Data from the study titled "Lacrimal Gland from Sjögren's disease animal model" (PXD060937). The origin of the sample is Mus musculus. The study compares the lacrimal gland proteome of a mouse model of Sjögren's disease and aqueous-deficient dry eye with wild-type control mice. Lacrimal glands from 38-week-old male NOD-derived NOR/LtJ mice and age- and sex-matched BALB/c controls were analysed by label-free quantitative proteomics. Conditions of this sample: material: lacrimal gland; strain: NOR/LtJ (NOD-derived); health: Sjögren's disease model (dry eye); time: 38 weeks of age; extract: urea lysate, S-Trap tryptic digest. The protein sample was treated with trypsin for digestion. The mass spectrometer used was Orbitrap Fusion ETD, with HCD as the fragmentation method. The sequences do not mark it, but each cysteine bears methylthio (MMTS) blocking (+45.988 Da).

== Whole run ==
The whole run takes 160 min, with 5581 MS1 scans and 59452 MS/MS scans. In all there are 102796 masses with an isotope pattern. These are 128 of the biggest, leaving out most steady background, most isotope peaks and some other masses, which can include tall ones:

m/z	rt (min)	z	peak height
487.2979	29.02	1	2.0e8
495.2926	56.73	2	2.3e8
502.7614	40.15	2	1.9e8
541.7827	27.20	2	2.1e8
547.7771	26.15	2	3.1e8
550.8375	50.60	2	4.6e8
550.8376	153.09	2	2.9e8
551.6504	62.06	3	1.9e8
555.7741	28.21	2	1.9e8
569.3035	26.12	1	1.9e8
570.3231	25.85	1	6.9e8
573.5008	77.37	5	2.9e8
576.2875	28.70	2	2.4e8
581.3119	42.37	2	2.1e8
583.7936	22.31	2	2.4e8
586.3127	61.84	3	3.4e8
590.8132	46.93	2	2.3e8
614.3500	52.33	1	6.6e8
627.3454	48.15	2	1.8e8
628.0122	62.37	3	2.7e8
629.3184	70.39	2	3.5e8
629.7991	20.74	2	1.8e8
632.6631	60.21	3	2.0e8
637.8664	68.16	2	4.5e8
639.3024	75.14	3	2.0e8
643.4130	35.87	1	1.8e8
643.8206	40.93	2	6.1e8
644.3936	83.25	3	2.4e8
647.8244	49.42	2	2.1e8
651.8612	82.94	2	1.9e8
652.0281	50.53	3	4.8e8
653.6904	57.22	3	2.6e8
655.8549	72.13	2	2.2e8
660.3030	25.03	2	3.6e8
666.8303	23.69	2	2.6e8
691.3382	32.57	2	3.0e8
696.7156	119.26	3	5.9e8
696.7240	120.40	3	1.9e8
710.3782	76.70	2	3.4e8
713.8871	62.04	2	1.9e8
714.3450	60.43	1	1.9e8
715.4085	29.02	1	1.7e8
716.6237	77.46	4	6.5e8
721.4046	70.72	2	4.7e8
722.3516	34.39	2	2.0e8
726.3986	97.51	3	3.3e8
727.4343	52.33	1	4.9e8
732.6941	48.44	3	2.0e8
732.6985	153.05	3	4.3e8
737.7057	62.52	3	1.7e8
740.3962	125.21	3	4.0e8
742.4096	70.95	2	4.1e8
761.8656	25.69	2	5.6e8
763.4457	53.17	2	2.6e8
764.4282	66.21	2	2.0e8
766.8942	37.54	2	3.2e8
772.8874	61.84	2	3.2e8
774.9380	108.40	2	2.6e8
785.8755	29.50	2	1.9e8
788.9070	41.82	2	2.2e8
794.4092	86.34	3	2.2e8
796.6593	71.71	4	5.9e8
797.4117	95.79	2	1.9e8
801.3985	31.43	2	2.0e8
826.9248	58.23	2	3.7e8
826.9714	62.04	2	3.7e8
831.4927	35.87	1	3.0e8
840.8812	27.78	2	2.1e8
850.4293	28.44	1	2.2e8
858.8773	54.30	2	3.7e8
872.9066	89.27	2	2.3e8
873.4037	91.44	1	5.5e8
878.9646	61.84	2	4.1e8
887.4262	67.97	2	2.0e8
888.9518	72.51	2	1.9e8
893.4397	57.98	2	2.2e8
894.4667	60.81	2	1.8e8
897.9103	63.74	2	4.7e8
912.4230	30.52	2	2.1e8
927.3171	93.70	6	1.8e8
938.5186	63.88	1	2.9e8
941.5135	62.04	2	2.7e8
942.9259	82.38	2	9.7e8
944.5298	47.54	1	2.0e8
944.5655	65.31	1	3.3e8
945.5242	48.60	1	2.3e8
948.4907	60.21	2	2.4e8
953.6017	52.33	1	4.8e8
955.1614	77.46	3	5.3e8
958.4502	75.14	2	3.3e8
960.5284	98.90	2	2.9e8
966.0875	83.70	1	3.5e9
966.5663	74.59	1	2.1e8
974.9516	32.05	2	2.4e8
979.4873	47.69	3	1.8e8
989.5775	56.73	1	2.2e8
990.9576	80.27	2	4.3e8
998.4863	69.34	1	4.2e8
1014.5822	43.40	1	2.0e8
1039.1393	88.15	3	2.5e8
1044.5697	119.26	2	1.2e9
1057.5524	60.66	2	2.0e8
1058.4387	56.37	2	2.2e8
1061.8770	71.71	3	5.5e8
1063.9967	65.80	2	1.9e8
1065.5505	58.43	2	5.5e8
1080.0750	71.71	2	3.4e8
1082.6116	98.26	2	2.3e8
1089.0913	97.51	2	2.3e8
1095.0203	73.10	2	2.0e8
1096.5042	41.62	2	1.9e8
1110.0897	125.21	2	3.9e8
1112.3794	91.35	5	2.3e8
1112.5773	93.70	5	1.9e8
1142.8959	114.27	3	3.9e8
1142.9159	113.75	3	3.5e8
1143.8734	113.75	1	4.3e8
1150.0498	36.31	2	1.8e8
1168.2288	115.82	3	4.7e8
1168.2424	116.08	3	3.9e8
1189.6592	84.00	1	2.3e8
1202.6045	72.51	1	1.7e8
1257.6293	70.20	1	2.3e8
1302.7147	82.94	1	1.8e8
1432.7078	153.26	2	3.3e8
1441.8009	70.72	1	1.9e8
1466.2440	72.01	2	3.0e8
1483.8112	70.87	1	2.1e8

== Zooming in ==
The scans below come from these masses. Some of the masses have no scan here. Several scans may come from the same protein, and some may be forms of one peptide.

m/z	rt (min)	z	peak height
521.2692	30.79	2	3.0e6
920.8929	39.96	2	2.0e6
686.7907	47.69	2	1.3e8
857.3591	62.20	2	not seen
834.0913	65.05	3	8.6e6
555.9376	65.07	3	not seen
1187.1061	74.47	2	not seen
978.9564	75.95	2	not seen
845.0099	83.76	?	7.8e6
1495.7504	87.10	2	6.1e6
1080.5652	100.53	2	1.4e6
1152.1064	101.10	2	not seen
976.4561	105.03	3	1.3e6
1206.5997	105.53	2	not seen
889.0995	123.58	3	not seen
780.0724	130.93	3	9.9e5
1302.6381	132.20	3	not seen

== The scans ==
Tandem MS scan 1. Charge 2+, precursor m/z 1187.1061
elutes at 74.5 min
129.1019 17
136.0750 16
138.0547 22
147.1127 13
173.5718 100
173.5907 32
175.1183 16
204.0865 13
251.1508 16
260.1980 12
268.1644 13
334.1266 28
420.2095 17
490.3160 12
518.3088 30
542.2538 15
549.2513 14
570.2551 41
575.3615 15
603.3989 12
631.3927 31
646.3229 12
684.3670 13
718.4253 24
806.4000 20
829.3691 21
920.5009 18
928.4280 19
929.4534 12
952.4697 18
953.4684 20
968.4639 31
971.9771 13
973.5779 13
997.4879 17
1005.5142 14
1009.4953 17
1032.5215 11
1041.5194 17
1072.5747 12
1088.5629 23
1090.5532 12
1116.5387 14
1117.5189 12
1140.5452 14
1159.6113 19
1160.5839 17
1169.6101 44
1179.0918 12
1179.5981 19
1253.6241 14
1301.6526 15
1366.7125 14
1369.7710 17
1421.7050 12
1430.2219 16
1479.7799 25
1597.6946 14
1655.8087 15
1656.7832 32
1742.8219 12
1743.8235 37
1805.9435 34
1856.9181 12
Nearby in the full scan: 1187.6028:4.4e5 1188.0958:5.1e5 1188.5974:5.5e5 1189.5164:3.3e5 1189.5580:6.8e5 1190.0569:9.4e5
Suggested sequence: GPLLHISPAEELYFGSIESGEK 90%
Ions assigned: 129.1019 y(1)-H2O | 136.0750 imm Y | 147.1127 y(1) | 268.1644 b(3) | 420.2095 y(4) | 490.3160 a(5) | 518.3088 b(5) | 549.2513 y(5) | 603.3989 a(6) | 631.3927 b(6) | 718.4253 b(7) | 806.4000 y(8) | 953.4684 y(9) | 1116.5387 y(10) | 1655.8087 y(15) | 1742.8219 y(16)

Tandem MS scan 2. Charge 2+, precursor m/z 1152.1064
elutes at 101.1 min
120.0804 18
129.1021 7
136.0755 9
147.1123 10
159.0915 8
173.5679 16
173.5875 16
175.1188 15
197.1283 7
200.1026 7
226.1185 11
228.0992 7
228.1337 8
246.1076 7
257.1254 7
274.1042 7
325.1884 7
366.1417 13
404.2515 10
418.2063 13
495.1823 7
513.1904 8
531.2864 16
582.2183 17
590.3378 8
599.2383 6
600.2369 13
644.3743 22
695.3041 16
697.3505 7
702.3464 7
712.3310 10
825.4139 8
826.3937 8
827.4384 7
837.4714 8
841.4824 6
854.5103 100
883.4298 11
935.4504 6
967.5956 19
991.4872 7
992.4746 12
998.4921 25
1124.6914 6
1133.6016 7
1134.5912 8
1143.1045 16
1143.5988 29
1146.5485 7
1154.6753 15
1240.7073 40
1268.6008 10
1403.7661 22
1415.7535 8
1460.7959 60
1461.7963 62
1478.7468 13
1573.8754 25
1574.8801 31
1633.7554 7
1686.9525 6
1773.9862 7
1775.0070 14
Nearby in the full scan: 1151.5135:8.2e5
Suggested sequence: QGASGESLLGYSWLPILLNER 99%
Ions assigned: 136.0755 imm Y | 159.0915 imm W | 175.1188 y(1) | 228.1337 LN internal | 257.1254 b(3) | 274.1042 SGE internal | 418.2063 y(3) | 513.1904 b(6)-NH3 | 531.2864 y(4) | 599.2383 b(7)-H2O | 600.2369 b(7)-NH3 | 644.3743 y(5) | 712.3310 b(8)-H2O | 825.4139 b(9)-H2O | 826.3937 b(9)-NH3 | 837.4714 y(7)-NH3 | 854.5103 y(7) | 883.4298 b(10)-NH3 | 967.5956 y(8) | 1143.1045 p-H2O++ | 1143.5988 p-NH3++ | 1240.7073 y(10) | 1403.7661 y(11) | 1460.7959 y(12) | 1461.7963 y(12) isotope | 1573.8754 y(13) | 1574.8801 y(13) isotope | 1686.9525 y(14) | 1773.9862 y(15)

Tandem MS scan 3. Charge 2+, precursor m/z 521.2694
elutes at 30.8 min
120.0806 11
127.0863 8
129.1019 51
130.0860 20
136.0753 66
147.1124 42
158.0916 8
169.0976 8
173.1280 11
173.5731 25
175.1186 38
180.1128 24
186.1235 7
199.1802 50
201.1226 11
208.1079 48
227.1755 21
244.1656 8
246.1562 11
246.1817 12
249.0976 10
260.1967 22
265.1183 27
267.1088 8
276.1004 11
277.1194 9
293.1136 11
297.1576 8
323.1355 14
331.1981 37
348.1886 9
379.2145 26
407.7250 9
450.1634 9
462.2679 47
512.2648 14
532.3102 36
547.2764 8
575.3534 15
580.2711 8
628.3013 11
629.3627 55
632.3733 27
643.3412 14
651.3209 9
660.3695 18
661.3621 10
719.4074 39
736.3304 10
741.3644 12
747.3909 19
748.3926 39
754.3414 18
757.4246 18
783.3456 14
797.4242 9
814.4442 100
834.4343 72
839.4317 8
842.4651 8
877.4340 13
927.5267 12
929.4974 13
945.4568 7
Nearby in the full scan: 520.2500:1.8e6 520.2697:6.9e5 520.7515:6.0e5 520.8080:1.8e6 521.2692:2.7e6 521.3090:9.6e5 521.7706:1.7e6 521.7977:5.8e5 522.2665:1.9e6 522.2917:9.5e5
Suggested sequence: no confident match

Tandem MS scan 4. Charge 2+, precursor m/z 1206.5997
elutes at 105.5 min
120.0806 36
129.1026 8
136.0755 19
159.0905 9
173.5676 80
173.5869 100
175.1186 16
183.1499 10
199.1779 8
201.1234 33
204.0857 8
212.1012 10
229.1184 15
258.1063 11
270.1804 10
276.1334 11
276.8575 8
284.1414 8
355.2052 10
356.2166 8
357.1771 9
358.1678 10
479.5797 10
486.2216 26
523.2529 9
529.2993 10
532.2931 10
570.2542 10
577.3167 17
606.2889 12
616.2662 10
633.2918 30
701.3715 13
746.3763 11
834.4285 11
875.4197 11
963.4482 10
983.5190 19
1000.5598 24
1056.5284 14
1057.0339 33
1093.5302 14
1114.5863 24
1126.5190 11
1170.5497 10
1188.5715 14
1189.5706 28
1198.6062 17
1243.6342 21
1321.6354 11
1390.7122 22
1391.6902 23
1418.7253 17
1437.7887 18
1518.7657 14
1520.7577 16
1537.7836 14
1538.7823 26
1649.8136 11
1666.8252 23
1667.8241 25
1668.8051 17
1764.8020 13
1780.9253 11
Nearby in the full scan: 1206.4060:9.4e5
Suggested sequence: DIEQFIEFFENPAFRPDGLK 99%
Ions assigned: 120.0806 imm F | 129.1026 y(1)-H2O | 201.1234 a(2) | 229.1184 b(2) | 486.2216 b(4) | 529.2993 y(5) | 616.2662 b(5)-NH3 | 633.2918 b(5) | 746.3763 b(6) | 875.4197 b(7) | 1000.5598 y(9) | 1243.6342 y(11) | 1390.7122 y(12) | 1520.7577 y(13)-NH3 | 1537.7836 y(13) | 1538.7823 y(13) isotope | 1649.8136 y(14)-NH3 | 1666.8252 y(14) | 1667.8241 y(14) isotope

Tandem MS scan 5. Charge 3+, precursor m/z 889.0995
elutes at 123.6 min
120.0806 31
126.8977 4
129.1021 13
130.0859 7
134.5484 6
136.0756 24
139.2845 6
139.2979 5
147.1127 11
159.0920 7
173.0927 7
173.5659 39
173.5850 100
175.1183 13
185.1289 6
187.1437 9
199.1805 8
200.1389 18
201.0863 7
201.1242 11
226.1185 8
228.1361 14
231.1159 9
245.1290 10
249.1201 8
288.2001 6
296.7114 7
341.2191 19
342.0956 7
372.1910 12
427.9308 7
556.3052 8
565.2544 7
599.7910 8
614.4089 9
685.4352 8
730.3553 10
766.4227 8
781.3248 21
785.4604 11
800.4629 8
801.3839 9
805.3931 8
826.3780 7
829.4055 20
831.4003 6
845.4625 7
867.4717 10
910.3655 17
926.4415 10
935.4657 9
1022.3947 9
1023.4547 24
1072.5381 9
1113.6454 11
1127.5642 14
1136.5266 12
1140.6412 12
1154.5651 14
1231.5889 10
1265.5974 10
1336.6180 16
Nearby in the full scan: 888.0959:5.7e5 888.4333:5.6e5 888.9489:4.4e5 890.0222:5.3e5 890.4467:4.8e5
Suggested sequence: NILIMAGDEASTIAEIIEECGGLEK 90%
Ions assigned: 129.1021 y(1)-H2O | 130.0859 y(1)-NH3 | 147.1127 y(1) | 200.1389 a(2) | 228.1361 b(2) | 341.2191 b(3) | 781.3248 y(7) | 910.3655 y(8) | 1023.4547 y(9) | 1136.5266 y(10) | 1265.5974 y(11) | 1336.6180 y(12)

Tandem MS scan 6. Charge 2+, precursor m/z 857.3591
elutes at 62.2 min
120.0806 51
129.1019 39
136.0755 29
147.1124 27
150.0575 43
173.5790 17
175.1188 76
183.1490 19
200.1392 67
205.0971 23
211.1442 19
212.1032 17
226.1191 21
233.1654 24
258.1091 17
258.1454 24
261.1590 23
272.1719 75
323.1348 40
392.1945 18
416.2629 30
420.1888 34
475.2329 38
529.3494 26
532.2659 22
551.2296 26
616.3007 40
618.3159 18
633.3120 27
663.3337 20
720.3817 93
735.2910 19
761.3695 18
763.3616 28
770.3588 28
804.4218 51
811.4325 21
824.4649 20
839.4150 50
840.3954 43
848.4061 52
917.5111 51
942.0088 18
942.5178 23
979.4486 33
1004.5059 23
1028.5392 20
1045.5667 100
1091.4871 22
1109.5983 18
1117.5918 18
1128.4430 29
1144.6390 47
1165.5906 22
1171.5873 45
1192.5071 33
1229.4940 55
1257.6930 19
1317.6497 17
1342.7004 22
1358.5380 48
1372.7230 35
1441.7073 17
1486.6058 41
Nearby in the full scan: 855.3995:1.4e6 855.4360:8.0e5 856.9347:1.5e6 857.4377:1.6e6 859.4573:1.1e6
Suggested sequence: NIQETCMSQTGWNR 99%
Ions assigned: 175.1188 y(1) | 200.1392 a(2) | 532.2659 y(4) | 633.3120 y(5) | 735.2910 b(6) | 761.3695 y(6) | 848.4061 y(7) | 979.4486 y(8) | 1128.4430 y(9) | 1229.4940 y(10) | 1358.5380 y(11) | 1486.6058 y(12)
Probably co-isolated: EPNPMVQLSVQDVTR (2+, m/z 856.93): 804.4218 y(7) | 917.5111 y(8) | 1045.5667 y(9) | 1144.6390 y(10)

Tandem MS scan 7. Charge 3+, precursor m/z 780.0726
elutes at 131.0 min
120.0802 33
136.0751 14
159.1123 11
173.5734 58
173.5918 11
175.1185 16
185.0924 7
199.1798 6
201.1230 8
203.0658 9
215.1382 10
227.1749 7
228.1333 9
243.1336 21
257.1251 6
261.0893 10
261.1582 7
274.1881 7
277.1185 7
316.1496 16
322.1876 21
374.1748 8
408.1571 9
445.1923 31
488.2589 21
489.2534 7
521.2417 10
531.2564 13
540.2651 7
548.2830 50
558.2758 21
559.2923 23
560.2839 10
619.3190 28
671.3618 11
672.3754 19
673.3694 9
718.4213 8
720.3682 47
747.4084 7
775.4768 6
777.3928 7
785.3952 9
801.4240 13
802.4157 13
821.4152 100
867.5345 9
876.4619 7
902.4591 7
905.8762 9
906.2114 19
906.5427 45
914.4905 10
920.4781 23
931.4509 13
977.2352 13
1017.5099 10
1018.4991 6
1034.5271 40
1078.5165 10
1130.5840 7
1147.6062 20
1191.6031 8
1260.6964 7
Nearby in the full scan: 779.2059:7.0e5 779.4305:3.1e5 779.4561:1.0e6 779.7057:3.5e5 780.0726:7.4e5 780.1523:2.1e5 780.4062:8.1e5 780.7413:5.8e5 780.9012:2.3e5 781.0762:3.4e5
Suggested sequence: SDIEILMEFLLNVTTAPEFR 99%
Ions assigned: 120.0802 imm F | 175.1185 y(1) | 199.1798 IL-CO internal | 201.1230 VT internal | 203.0658 b(2) | 215.1382 IE-CO internal | 227.1749 IL internal | 228.1333 LN internal | 243.1336 IE internal | 261.0893 ME internal | 261.1582 FL internal | 277.1185 EF internal | 316.1496 b(3) | 322.1876 y(2) | 374.1748 LME internal | 408.1571 MEF internal | 445.1923 b(4) | 521.2417 LMEF internal | 531.2564 y(4)-NH3 | 540.2651 b(5)-H2O | 548.2830 y(4) | 558.2758 b(5) | 619.3190 y(5) | 671.3618 b(6) | 720.3682 y(6) | 802.4157 b(7) | 821.4152 y(7) | 902.4591 y(8)-H2O | 920.4781 y(8) | 931.4509 b(8) | 1017.5099 y(9)-NH3 | 1034.5271 y(9) | 1078.5165 b(9) | 1130.5840 y(10)-NH3 | 1147.6062 y(10) | 1191.6031 b(10) | 1260.6964 y(11)

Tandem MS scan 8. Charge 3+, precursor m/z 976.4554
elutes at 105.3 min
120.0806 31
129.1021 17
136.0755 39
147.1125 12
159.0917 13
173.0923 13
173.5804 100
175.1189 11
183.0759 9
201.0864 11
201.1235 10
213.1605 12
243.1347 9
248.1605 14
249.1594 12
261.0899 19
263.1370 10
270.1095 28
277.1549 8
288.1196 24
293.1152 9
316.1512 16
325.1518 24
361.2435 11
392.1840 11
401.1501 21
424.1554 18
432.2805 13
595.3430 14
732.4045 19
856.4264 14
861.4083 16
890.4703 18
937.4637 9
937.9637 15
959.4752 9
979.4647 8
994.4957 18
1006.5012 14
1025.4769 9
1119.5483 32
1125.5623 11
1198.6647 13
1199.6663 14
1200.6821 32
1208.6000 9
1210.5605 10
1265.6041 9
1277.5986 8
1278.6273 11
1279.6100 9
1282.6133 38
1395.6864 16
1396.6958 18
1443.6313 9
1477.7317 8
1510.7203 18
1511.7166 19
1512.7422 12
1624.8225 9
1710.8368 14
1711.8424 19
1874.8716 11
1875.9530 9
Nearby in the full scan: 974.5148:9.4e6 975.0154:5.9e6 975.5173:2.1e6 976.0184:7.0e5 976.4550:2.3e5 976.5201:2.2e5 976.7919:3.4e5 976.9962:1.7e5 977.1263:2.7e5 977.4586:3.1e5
Suggested sequence: EASMMEYVLYSLDLYNDSAHYALTK 99%
Ions assigned: 129.1021 y(1)-H2O | 136.0755 imm Y | 147.1125 y(1) | 173.0923 a(2) | 183.0759 b(2)-H2O | 201.0864 b(2) | 248.1605 y(2) | 270.1095 b(3)-H2O | 288.1196 b(3) | 316.1512 SLD internal | 361.2435 y(3) | 392.1840 EYV internal | 401.1501 b(4)-H2O | 424.1554 MEY internal | 432.2805 y(4) | 595.3430 y(5) | 732.4045 y(6) | 890.4703 y(8) | 937.4637 y(16)++ | 937.9637 y(16)++ isotope | 1119.5483 y(10) | 1282.6133 y(11) | 1395.6864 y(12) | 1396.6958 y(12) isotope | 1510.7203 y(13) | 1511.7166 y(13) isotope | 1710.8368 y(15) | 1711.8424 y(15) isotope

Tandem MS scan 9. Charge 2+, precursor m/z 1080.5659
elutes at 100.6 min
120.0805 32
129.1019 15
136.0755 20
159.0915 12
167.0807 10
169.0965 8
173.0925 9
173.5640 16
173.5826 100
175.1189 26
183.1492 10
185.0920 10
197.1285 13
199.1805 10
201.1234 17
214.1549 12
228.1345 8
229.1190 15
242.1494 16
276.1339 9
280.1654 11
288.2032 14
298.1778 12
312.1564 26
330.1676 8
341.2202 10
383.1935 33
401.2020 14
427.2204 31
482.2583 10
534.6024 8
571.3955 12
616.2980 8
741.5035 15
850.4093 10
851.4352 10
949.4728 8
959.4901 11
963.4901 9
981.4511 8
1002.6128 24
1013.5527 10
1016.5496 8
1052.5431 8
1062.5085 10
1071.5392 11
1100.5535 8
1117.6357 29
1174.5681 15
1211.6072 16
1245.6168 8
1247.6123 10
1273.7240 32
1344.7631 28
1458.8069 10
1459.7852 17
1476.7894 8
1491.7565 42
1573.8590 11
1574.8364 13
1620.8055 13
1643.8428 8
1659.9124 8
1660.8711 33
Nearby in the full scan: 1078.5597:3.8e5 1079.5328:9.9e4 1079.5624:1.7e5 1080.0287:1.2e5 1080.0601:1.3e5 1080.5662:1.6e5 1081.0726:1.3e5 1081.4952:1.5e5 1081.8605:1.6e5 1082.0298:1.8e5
Suggested sequence: DLTAVSNN(deam)AGVDNFGLGLLLR 55%; else DLTAVSN(deam)NAGVDNFGLGLLLR 40%
The doubt is over which residue is modified.
Ions assigned for the first candidate: 120.0805 imm F | 175.1189 y(1) | 201.1234 a(2) | 228.1345 AGV internal | 229.1190 b(2) | 288.2032 y(2) | 312.1564 b(3)-H2O | 330.1676 b(3) | 341.2202 GLGL internal | 383.1935 b(4)-H2O | 401.2020 b(4) | 482.2583 b(5)-H2O | 571.3955 y(5) | 741.5035 y(7) | 1002.6128 y(9) | 1117.6357 y(10) | 1273.7240 y(12) | 1344.7631 y(13) | 1459.7852 y(14) | 1573.8590 y(15) | 1643.8428 y(16)-NH3 | 1660.8711 y(16)

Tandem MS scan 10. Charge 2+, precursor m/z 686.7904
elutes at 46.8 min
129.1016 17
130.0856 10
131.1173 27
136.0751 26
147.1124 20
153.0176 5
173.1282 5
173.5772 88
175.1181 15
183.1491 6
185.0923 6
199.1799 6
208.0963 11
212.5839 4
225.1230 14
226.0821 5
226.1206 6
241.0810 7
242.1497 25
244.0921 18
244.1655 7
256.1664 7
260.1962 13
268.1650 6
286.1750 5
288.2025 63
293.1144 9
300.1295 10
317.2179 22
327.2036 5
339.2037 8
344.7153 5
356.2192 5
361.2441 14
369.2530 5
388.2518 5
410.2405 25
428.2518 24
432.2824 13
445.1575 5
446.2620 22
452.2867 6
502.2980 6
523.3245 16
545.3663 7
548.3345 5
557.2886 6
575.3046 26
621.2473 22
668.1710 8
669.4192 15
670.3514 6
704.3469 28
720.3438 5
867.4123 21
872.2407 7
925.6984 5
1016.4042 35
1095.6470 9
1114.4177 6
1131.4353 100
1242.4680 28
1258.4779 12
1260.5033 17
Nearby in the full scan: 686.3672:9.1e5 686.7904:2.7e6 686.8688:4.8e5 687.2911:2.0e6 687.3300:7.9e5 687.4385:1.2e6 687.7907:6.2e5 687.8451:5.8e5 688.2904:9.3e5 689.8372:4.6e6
Suggested sequence: IQDCYEEEGLK 99%
Ions assigned: 129.1016 y(1)-H2O | 130.0856 y(1)-NH3 | 136.0751 imm Y | 147.1124 y(1) | 225.1230 b(2)-NH3 | 242.1497 b(2) | 244.0921 QD internal | 260.1962 y(2) | 293.1144 YE internal | 317.2179 y(3) | 428.2518 y(4)-H2O | 445.1575 EEEG internal | 446.2620 y(4) | 557.2886 y(5)-H2O | 575.3046 y(5) | 621.2473 y(10)-H2O++ | 704.3469 y(6) | 867.4123 y(7) | 1016.4042 y(8) | 1114.4177 y(9)-NH3 | 1131.4353 y(9) | 1242.4680 y(10)-NH3

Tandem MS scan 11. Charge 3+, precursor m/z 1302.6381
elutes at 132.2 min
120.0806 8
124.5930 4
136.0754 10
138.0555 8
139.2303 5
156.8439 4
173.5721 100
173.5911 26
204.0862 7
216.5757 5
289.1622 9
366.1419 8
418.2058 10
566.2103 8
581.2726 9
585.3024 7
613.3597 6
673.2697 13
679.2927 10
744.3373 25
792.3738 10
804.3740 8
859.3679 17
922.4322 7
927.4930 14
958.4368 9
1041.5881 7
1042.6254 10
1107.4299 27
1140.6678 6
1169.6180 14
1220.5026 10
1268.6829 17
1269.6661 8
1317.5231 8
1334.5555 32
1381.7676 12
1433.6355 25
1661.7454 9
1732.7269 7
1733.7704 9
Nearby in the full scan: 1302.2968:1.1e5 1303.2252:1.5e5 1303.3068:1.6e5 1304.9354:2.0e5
Suggested sequence: ITQSLQQQLEVISGYEELLADIVNLCVDYYENR with an M+1 precursor 90%
Ions assigned: 136.0754 imm Y | 289.1622 y(2) | 418.2058 y(3) | 581.2726 y(4) | 744.3373 y(5) | 859.3679 y(6) | 927.4930 b(8) | 958.4368 y(7) | 1107.4299 y(8) | 1169.6180 b(10) | 1220.5026 y(9) | 1268.6829 b(11) | 1317.5231 y(10)-NH3 | 1334.5555 y(10) | 1381.7676 b(12) | 1433.6355 y(11) | 1661.7454 y(13)

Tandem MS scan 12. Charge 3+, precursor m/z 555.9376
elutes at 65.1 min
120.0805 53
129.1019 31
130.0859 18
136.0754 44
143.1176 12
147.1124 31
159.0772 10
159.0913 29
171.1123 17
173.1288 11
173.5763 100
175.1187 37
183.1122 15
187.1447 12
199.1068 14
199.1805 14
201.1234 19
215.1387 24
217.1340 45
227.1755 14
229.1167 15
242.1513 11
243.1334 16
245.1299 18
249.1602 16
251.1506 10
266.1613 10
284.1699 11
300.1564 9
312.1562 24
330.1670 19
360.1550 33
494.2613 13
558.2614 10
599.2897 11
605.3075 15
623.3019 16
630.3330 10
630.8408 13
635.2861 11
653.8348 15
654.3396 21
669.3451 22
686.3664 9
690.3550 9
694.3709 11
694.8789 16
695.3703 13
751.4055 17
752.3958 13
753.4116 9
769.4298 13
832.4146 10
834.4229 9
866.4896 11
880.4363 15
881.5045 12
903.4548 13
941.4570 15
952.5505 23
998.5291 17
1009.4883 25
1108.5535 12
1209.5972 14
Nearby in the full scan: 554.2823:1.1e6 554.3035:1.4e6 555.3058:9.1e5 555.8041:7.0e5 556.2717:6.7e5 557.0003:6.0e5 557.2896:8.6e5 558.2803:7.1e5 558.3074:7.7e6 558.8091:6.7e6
Suggested sequence: PFDPTVEEKEAFEK 99%
Ions assigned: 120.0805 imm F | 129.1019 y(1)-H2O | 130.0859 y(1)-NH3 | 147.1124 y(1) | 217.1340 a(2) | 245.1299 b(2) | 312.1562 y(5)++ | 330.1670 TVE internal | 360.1550 b(3) | 494.2613 y(4) | 558.2614 b(5) | 605.3075 y(10)++ | 623.3019 y(5) | 653.8348 y(11)++ | 654.3396 y(11)++ isotope | 751.4055 y(6) | 880.4363 y(7) | 1009.4883 y(8) | 1108.5535 y(9) | 1209.5972 y(10)

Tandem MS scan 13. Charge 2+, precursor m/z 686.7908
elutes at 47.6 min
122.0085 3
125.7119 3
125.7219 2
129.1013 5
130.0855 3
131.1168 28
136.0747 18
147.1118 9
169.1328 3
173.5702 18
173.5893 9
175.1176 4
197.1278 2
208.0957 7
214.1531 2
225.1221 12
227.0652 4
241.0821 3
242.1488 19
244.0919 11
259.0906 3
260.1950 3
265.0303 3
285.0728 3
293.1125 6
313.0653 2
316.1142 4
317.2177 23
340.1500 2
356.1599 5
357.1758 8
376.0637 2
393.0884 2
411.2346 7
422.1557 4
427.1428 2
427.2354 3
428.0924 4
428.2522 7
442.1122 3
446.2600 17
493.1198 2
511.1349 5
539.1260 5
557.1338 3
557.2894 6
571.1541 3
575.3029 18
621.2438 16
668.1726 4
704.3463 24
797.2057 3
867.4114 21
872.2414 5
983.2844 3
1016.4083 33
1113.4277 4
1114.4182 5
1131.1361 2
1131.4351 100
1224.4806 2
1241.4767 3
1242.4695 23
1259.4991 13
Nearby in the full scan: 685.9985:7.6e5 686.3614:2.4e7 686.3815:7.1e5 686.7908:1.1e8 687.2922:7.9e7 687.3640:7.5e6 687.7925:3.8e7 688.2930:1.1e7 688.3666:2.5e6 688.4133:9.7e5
Same precursor as scan 10. Shared peaks include that scan's y(2), y(3), y(4), y(5), y(6), y(7), y(8) and y(9).
Suggested sequence: IQDCYEEEGLK 99%
Ions assigned: 129.1013 y(1)-H2O | 130.0855 y(1)-NH3 | 136.0747 imm Y | 147.1118 y(1) | 214.1531 a(2) | 225.1221 b(2)-NH3 | 241.0821 EE-H2O internal | 242.1488 b(2) | 244.0919 QD internal | 259.0906 EE internal | 260.1950 y(2) | 265.0303 DC internal | 285.0728 CY-CO internal | 293.1125 YE internal | 313.0653 CY internal | 316.1142 EEG internal | 317.2177 y(3) | 340.1500 b(3)-NH3 | 357.1758 b(3) | 393.0884 QDC internal | 422.1557 YEE internal | 428.0924 DCY internal | 428.2522 y(4)-H2O | 442.1122 CYE internal | 446.2600 y(4) | 557.1338 DCYE internal | 557.2894 y(5)-H2O | 571.1541 CYEE internal | 575.3029 y(5) | 621.2438 y(10)-H2O++ | 704.3463 y(6) | 867.4114 y(7) | 1016.4083 y(8) | 1113.4277 y(9)-H2O | 1114.4182 y(9)-NH3 | 1131.4351 y(9) | 1241.4767 y(10)-H2O | 1242.4695 y(10)-NH3 | 1259.4991 y(10)

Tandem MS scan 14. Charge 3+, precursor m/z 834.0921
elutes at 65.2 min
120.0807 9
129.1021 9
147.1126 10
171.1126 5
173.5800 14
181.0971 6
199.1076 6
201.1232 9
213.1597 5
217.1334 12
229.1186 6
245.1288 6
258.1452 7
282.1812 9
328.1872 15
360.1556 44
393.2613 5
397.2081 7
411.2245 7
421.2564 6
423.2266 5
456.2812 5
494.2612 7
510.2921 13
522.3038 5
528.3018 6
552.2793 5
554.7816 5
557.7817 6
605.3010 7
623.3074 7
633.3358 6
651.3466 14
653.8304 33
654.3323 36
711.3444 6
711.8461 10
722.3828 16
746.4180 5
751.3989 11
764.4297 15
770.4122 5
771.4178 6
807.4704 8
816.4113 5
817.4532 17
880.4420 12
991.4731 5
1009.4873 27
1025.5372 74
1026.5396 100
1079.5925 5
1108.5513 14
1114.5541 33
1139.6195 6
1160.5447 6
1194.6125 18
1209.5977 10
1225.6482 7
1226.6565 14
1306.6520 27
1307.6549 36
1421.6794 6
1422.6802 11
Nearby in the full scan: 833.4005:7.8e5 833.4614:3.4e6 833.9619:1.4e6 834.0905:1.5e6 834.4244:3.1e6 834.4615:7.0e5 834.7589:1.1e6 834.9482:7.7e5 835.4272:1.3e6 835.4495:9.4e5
Relative to scan 12, the neutral mass is about 834.46 Da heavier. Shared peaks include scan 12's y(5), y(6), y(7), y(8), y(9), y(10), y(10)++ and y(11)++. Moved by the same mass: scan 12's b(2) to 1079.5925 (b(10) here), b(3) to 1194.6125 (b(11) here).
Suggested sequence: IGLHTELAPFDPTVEEKEAFEK 99%
Ions assigned: 120.0807 imm F | 129.1021 y(1)-H2O | 147.1126 y(1) | 171.1126 b(2) | 258.1452 y(2)-H2O | 282.1812 LAP internal | 360.1556 PFD internal | 393.2613 a(4) | 411.2245 ELAP internal | 421.2564 b(4) | 423.2266 y(3) | 494.2612 y(4) | 522.3038 b(5) | 554.7816 y(9)++ | 605.3010 y(10)++ | 623.3074 y(5) | 633.3358 b(6)-H2O | 651.3466 b(6) | 653.8304 y(11)++ | 654.3323 y(11)++ isotope | 711.3444 y(12)++ | 711.8461 y(12)++ isotope | 746.4180 b(7)-H2O | 751.3989 y(6) | 764.4297 b(7) | 817.4532 b(8)-H2O | 880.4420 y(7) | 991.4731 y(8)-H2O | 1009.4873 y(8) | 1079.5925 b(10) | 1108.5513 y(9) | 1194.6125 b(11) | 1209.5977 y(10) | 1306.6520 y(11) | 1307.6549 y(11) isotope | 1421.6794 y(12)

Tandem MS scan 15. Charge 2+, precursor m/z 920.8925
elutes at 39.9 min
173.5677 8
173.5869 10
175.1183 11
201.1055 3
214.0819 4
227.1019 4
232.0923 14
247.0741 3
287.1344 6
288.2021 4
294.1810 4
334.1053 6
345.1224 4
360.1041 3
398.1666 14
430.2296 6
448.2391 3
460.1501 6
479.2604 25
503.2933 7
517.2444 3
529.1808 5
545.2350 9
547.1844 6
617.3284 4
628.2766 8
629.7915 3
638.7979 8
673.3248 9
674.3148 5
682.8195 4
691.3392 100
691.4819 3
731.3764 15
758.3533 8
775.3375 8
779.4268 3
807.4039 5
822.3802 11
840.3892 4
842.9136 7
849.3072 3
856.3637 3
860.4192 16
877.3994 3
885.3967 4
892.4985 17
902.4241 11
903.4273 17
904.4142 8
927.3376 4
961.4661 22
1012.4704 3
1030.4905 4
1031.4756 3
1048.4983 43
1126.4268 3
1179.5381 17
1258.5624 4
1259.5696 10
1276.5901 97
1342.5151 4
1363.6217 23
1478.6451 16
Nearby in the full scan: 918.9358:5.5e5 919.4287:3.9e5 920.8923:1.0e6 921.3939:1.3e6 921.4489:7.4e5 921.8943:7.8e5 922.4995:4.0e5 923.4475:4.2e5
Suggested sequence: SGSMDSPMSTENNSQLR 99%
Ions assigned: 175.1183 y(1) | 214.0819 b(3)-H2O | 232.0923 b(3) | 247.0741 MD internal | 288.2021 y(2) | 334.1053 SMD internal | 345.1224 b(4)-H2O | 460.1501 b(5)-H2O | 503.2933 y(4) | 547.1844 b(6)-H2O | 617.3284 y(5) | 629.7915 y(11)-H2O++ | 638.7979 y(11)++ | 731.3764 y(6) | 860.4192 y(7) | 961.4661 y(8) | 1030.4905 y(9)-H2O | 1031.4756 y(9)-NH3 | 1048.4983 y(9) | 1179.5381 y(10) | 1259.5696 y(11)-NH3 | 1276.5901 y(11) | 1363.6217 y(12) | 1478.6451 y(13)

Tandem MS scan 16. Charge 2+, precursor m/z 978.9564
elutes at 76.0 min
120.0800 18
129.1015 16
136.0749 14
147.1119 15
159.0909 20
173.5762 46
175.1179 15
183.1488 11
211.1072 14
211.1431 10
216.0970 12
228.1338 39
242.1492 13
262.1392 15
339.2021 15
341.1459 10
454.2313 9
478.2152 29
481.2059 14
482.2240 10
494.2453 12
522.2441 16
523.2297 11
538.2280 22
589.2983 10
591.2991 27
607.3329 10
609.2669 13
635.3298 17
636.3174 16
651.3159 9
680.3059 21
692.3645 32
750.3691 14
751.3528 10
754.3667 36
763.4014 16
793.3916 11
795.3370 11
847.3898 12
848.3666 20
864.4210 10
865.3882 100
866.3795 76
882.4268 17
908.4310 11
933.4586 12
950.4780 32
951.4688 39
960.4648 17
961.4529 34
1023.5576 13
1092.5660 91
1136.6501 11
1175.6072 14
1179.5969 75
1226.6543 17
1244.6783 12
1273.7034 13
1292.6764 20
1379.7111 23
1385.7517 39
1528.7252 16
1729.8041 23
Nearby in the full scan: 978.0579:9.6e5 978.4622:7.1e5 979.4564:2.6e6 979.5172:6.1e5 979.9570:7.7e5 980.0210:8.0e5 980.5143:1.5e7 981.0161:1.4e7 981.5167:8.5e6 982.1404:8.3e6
Suggested sequence: VQSNCSLSPIQYLTDDK 99%
Ions assigned: 129.1015 y(1)-H2O | 136.0749 imm Y | 147.1119 y(1) | 183.1488 PI-CO internal | 211.1072 b(2)-NH3 | 211.1431 PI internal | 216.0970 QS internal | 228.1338 b(2) | 242.1492 IQ internal | 262.1392 y(2) | 339.2021 PIQ internal | 478.2152 y(4) | 591.2991 y(5) | 754.3667 y(6) | 864.4210 y(7)-H2O | 865.3882 y(15)++ | 882.4268 y(7) | 1092.5660 y(9) | 1179.5969 y(10) | 1292.6764 y(11) | 1379.7111 y(12) | 1528.7252 y(13) | 1729.8041 y(15)

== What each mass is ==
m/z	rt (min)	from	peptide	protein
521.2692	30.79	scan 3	not assigned	-
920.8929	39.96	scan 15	SGSMDSPMSTENNSQLR	Vwa5a
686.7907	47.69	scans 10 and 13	IQDCYEEEGLK	Scgb2b2
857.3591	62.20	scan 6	NIQETCMSQTGWNR	G6pdx
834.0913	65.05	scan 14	IGLHTELAPFDPTVEEKEAFEK	Scgb2b2
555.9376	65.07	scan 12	PFDPTVEEKEAFEK	Scgb2b2
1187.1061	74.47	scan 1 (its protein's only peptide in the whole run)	GPLLHISPAEELYFGSIESGEK	Mospd2 (rests on one peptide)
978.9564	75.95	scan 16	VQSNCSLSPIQYLTDDK	Vwa5a
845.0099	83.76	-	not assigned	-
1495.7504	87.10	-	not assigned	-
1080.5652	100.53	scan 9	DLTAVSNN(deam)AGVDNFGLGLLLR (site uncertain)	Oxct1
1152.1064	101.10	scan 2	QGASGESLLGYSWLPILLNER	Dock8
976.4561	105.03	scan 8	EASMMEYVLYSLDLYNDSAHYALTK	Cyfip1
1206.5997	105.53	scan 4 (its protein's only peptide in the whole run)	DIEQFIEFFENPAFRPDGLK	Elp3 (rests on one peptide)
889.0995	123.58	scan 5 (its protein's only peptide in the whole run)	NILIMAGDEASTIAEIIEECGGLEK	Kpna3 (rests on one peptide)
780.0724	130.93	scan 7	SDIEILMEFLLNVTTAPEFR	Uqcrc2
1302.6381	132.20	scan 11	ITQSLQQQLEVISGYEELLADIVNLCVDYYENR with an M+1 precursor	Cyfip1

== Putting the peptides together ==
- Scans 8 and 11: 2 peptides of Cytoplasmic FMR1-interacting protein 1 (Cyfip1, Q7TMB8). These scans cover residues 220-252 and 657-681 of its 1253 residues.
- Scans 10, 12, 13 and 14: 3 peptides of Secretoglobin family 2B member 2 (Scgb2b2, Q6UGQ3). These scans cover residues 40-72 of its 114 residues.
- Scans 15 and 16: 2 peptides of von Willebrand factor A domain-containing protein 5A (Vwa5a, Q99KC8). These scans cover residues 195-211 and 289-305 of its 793 residues.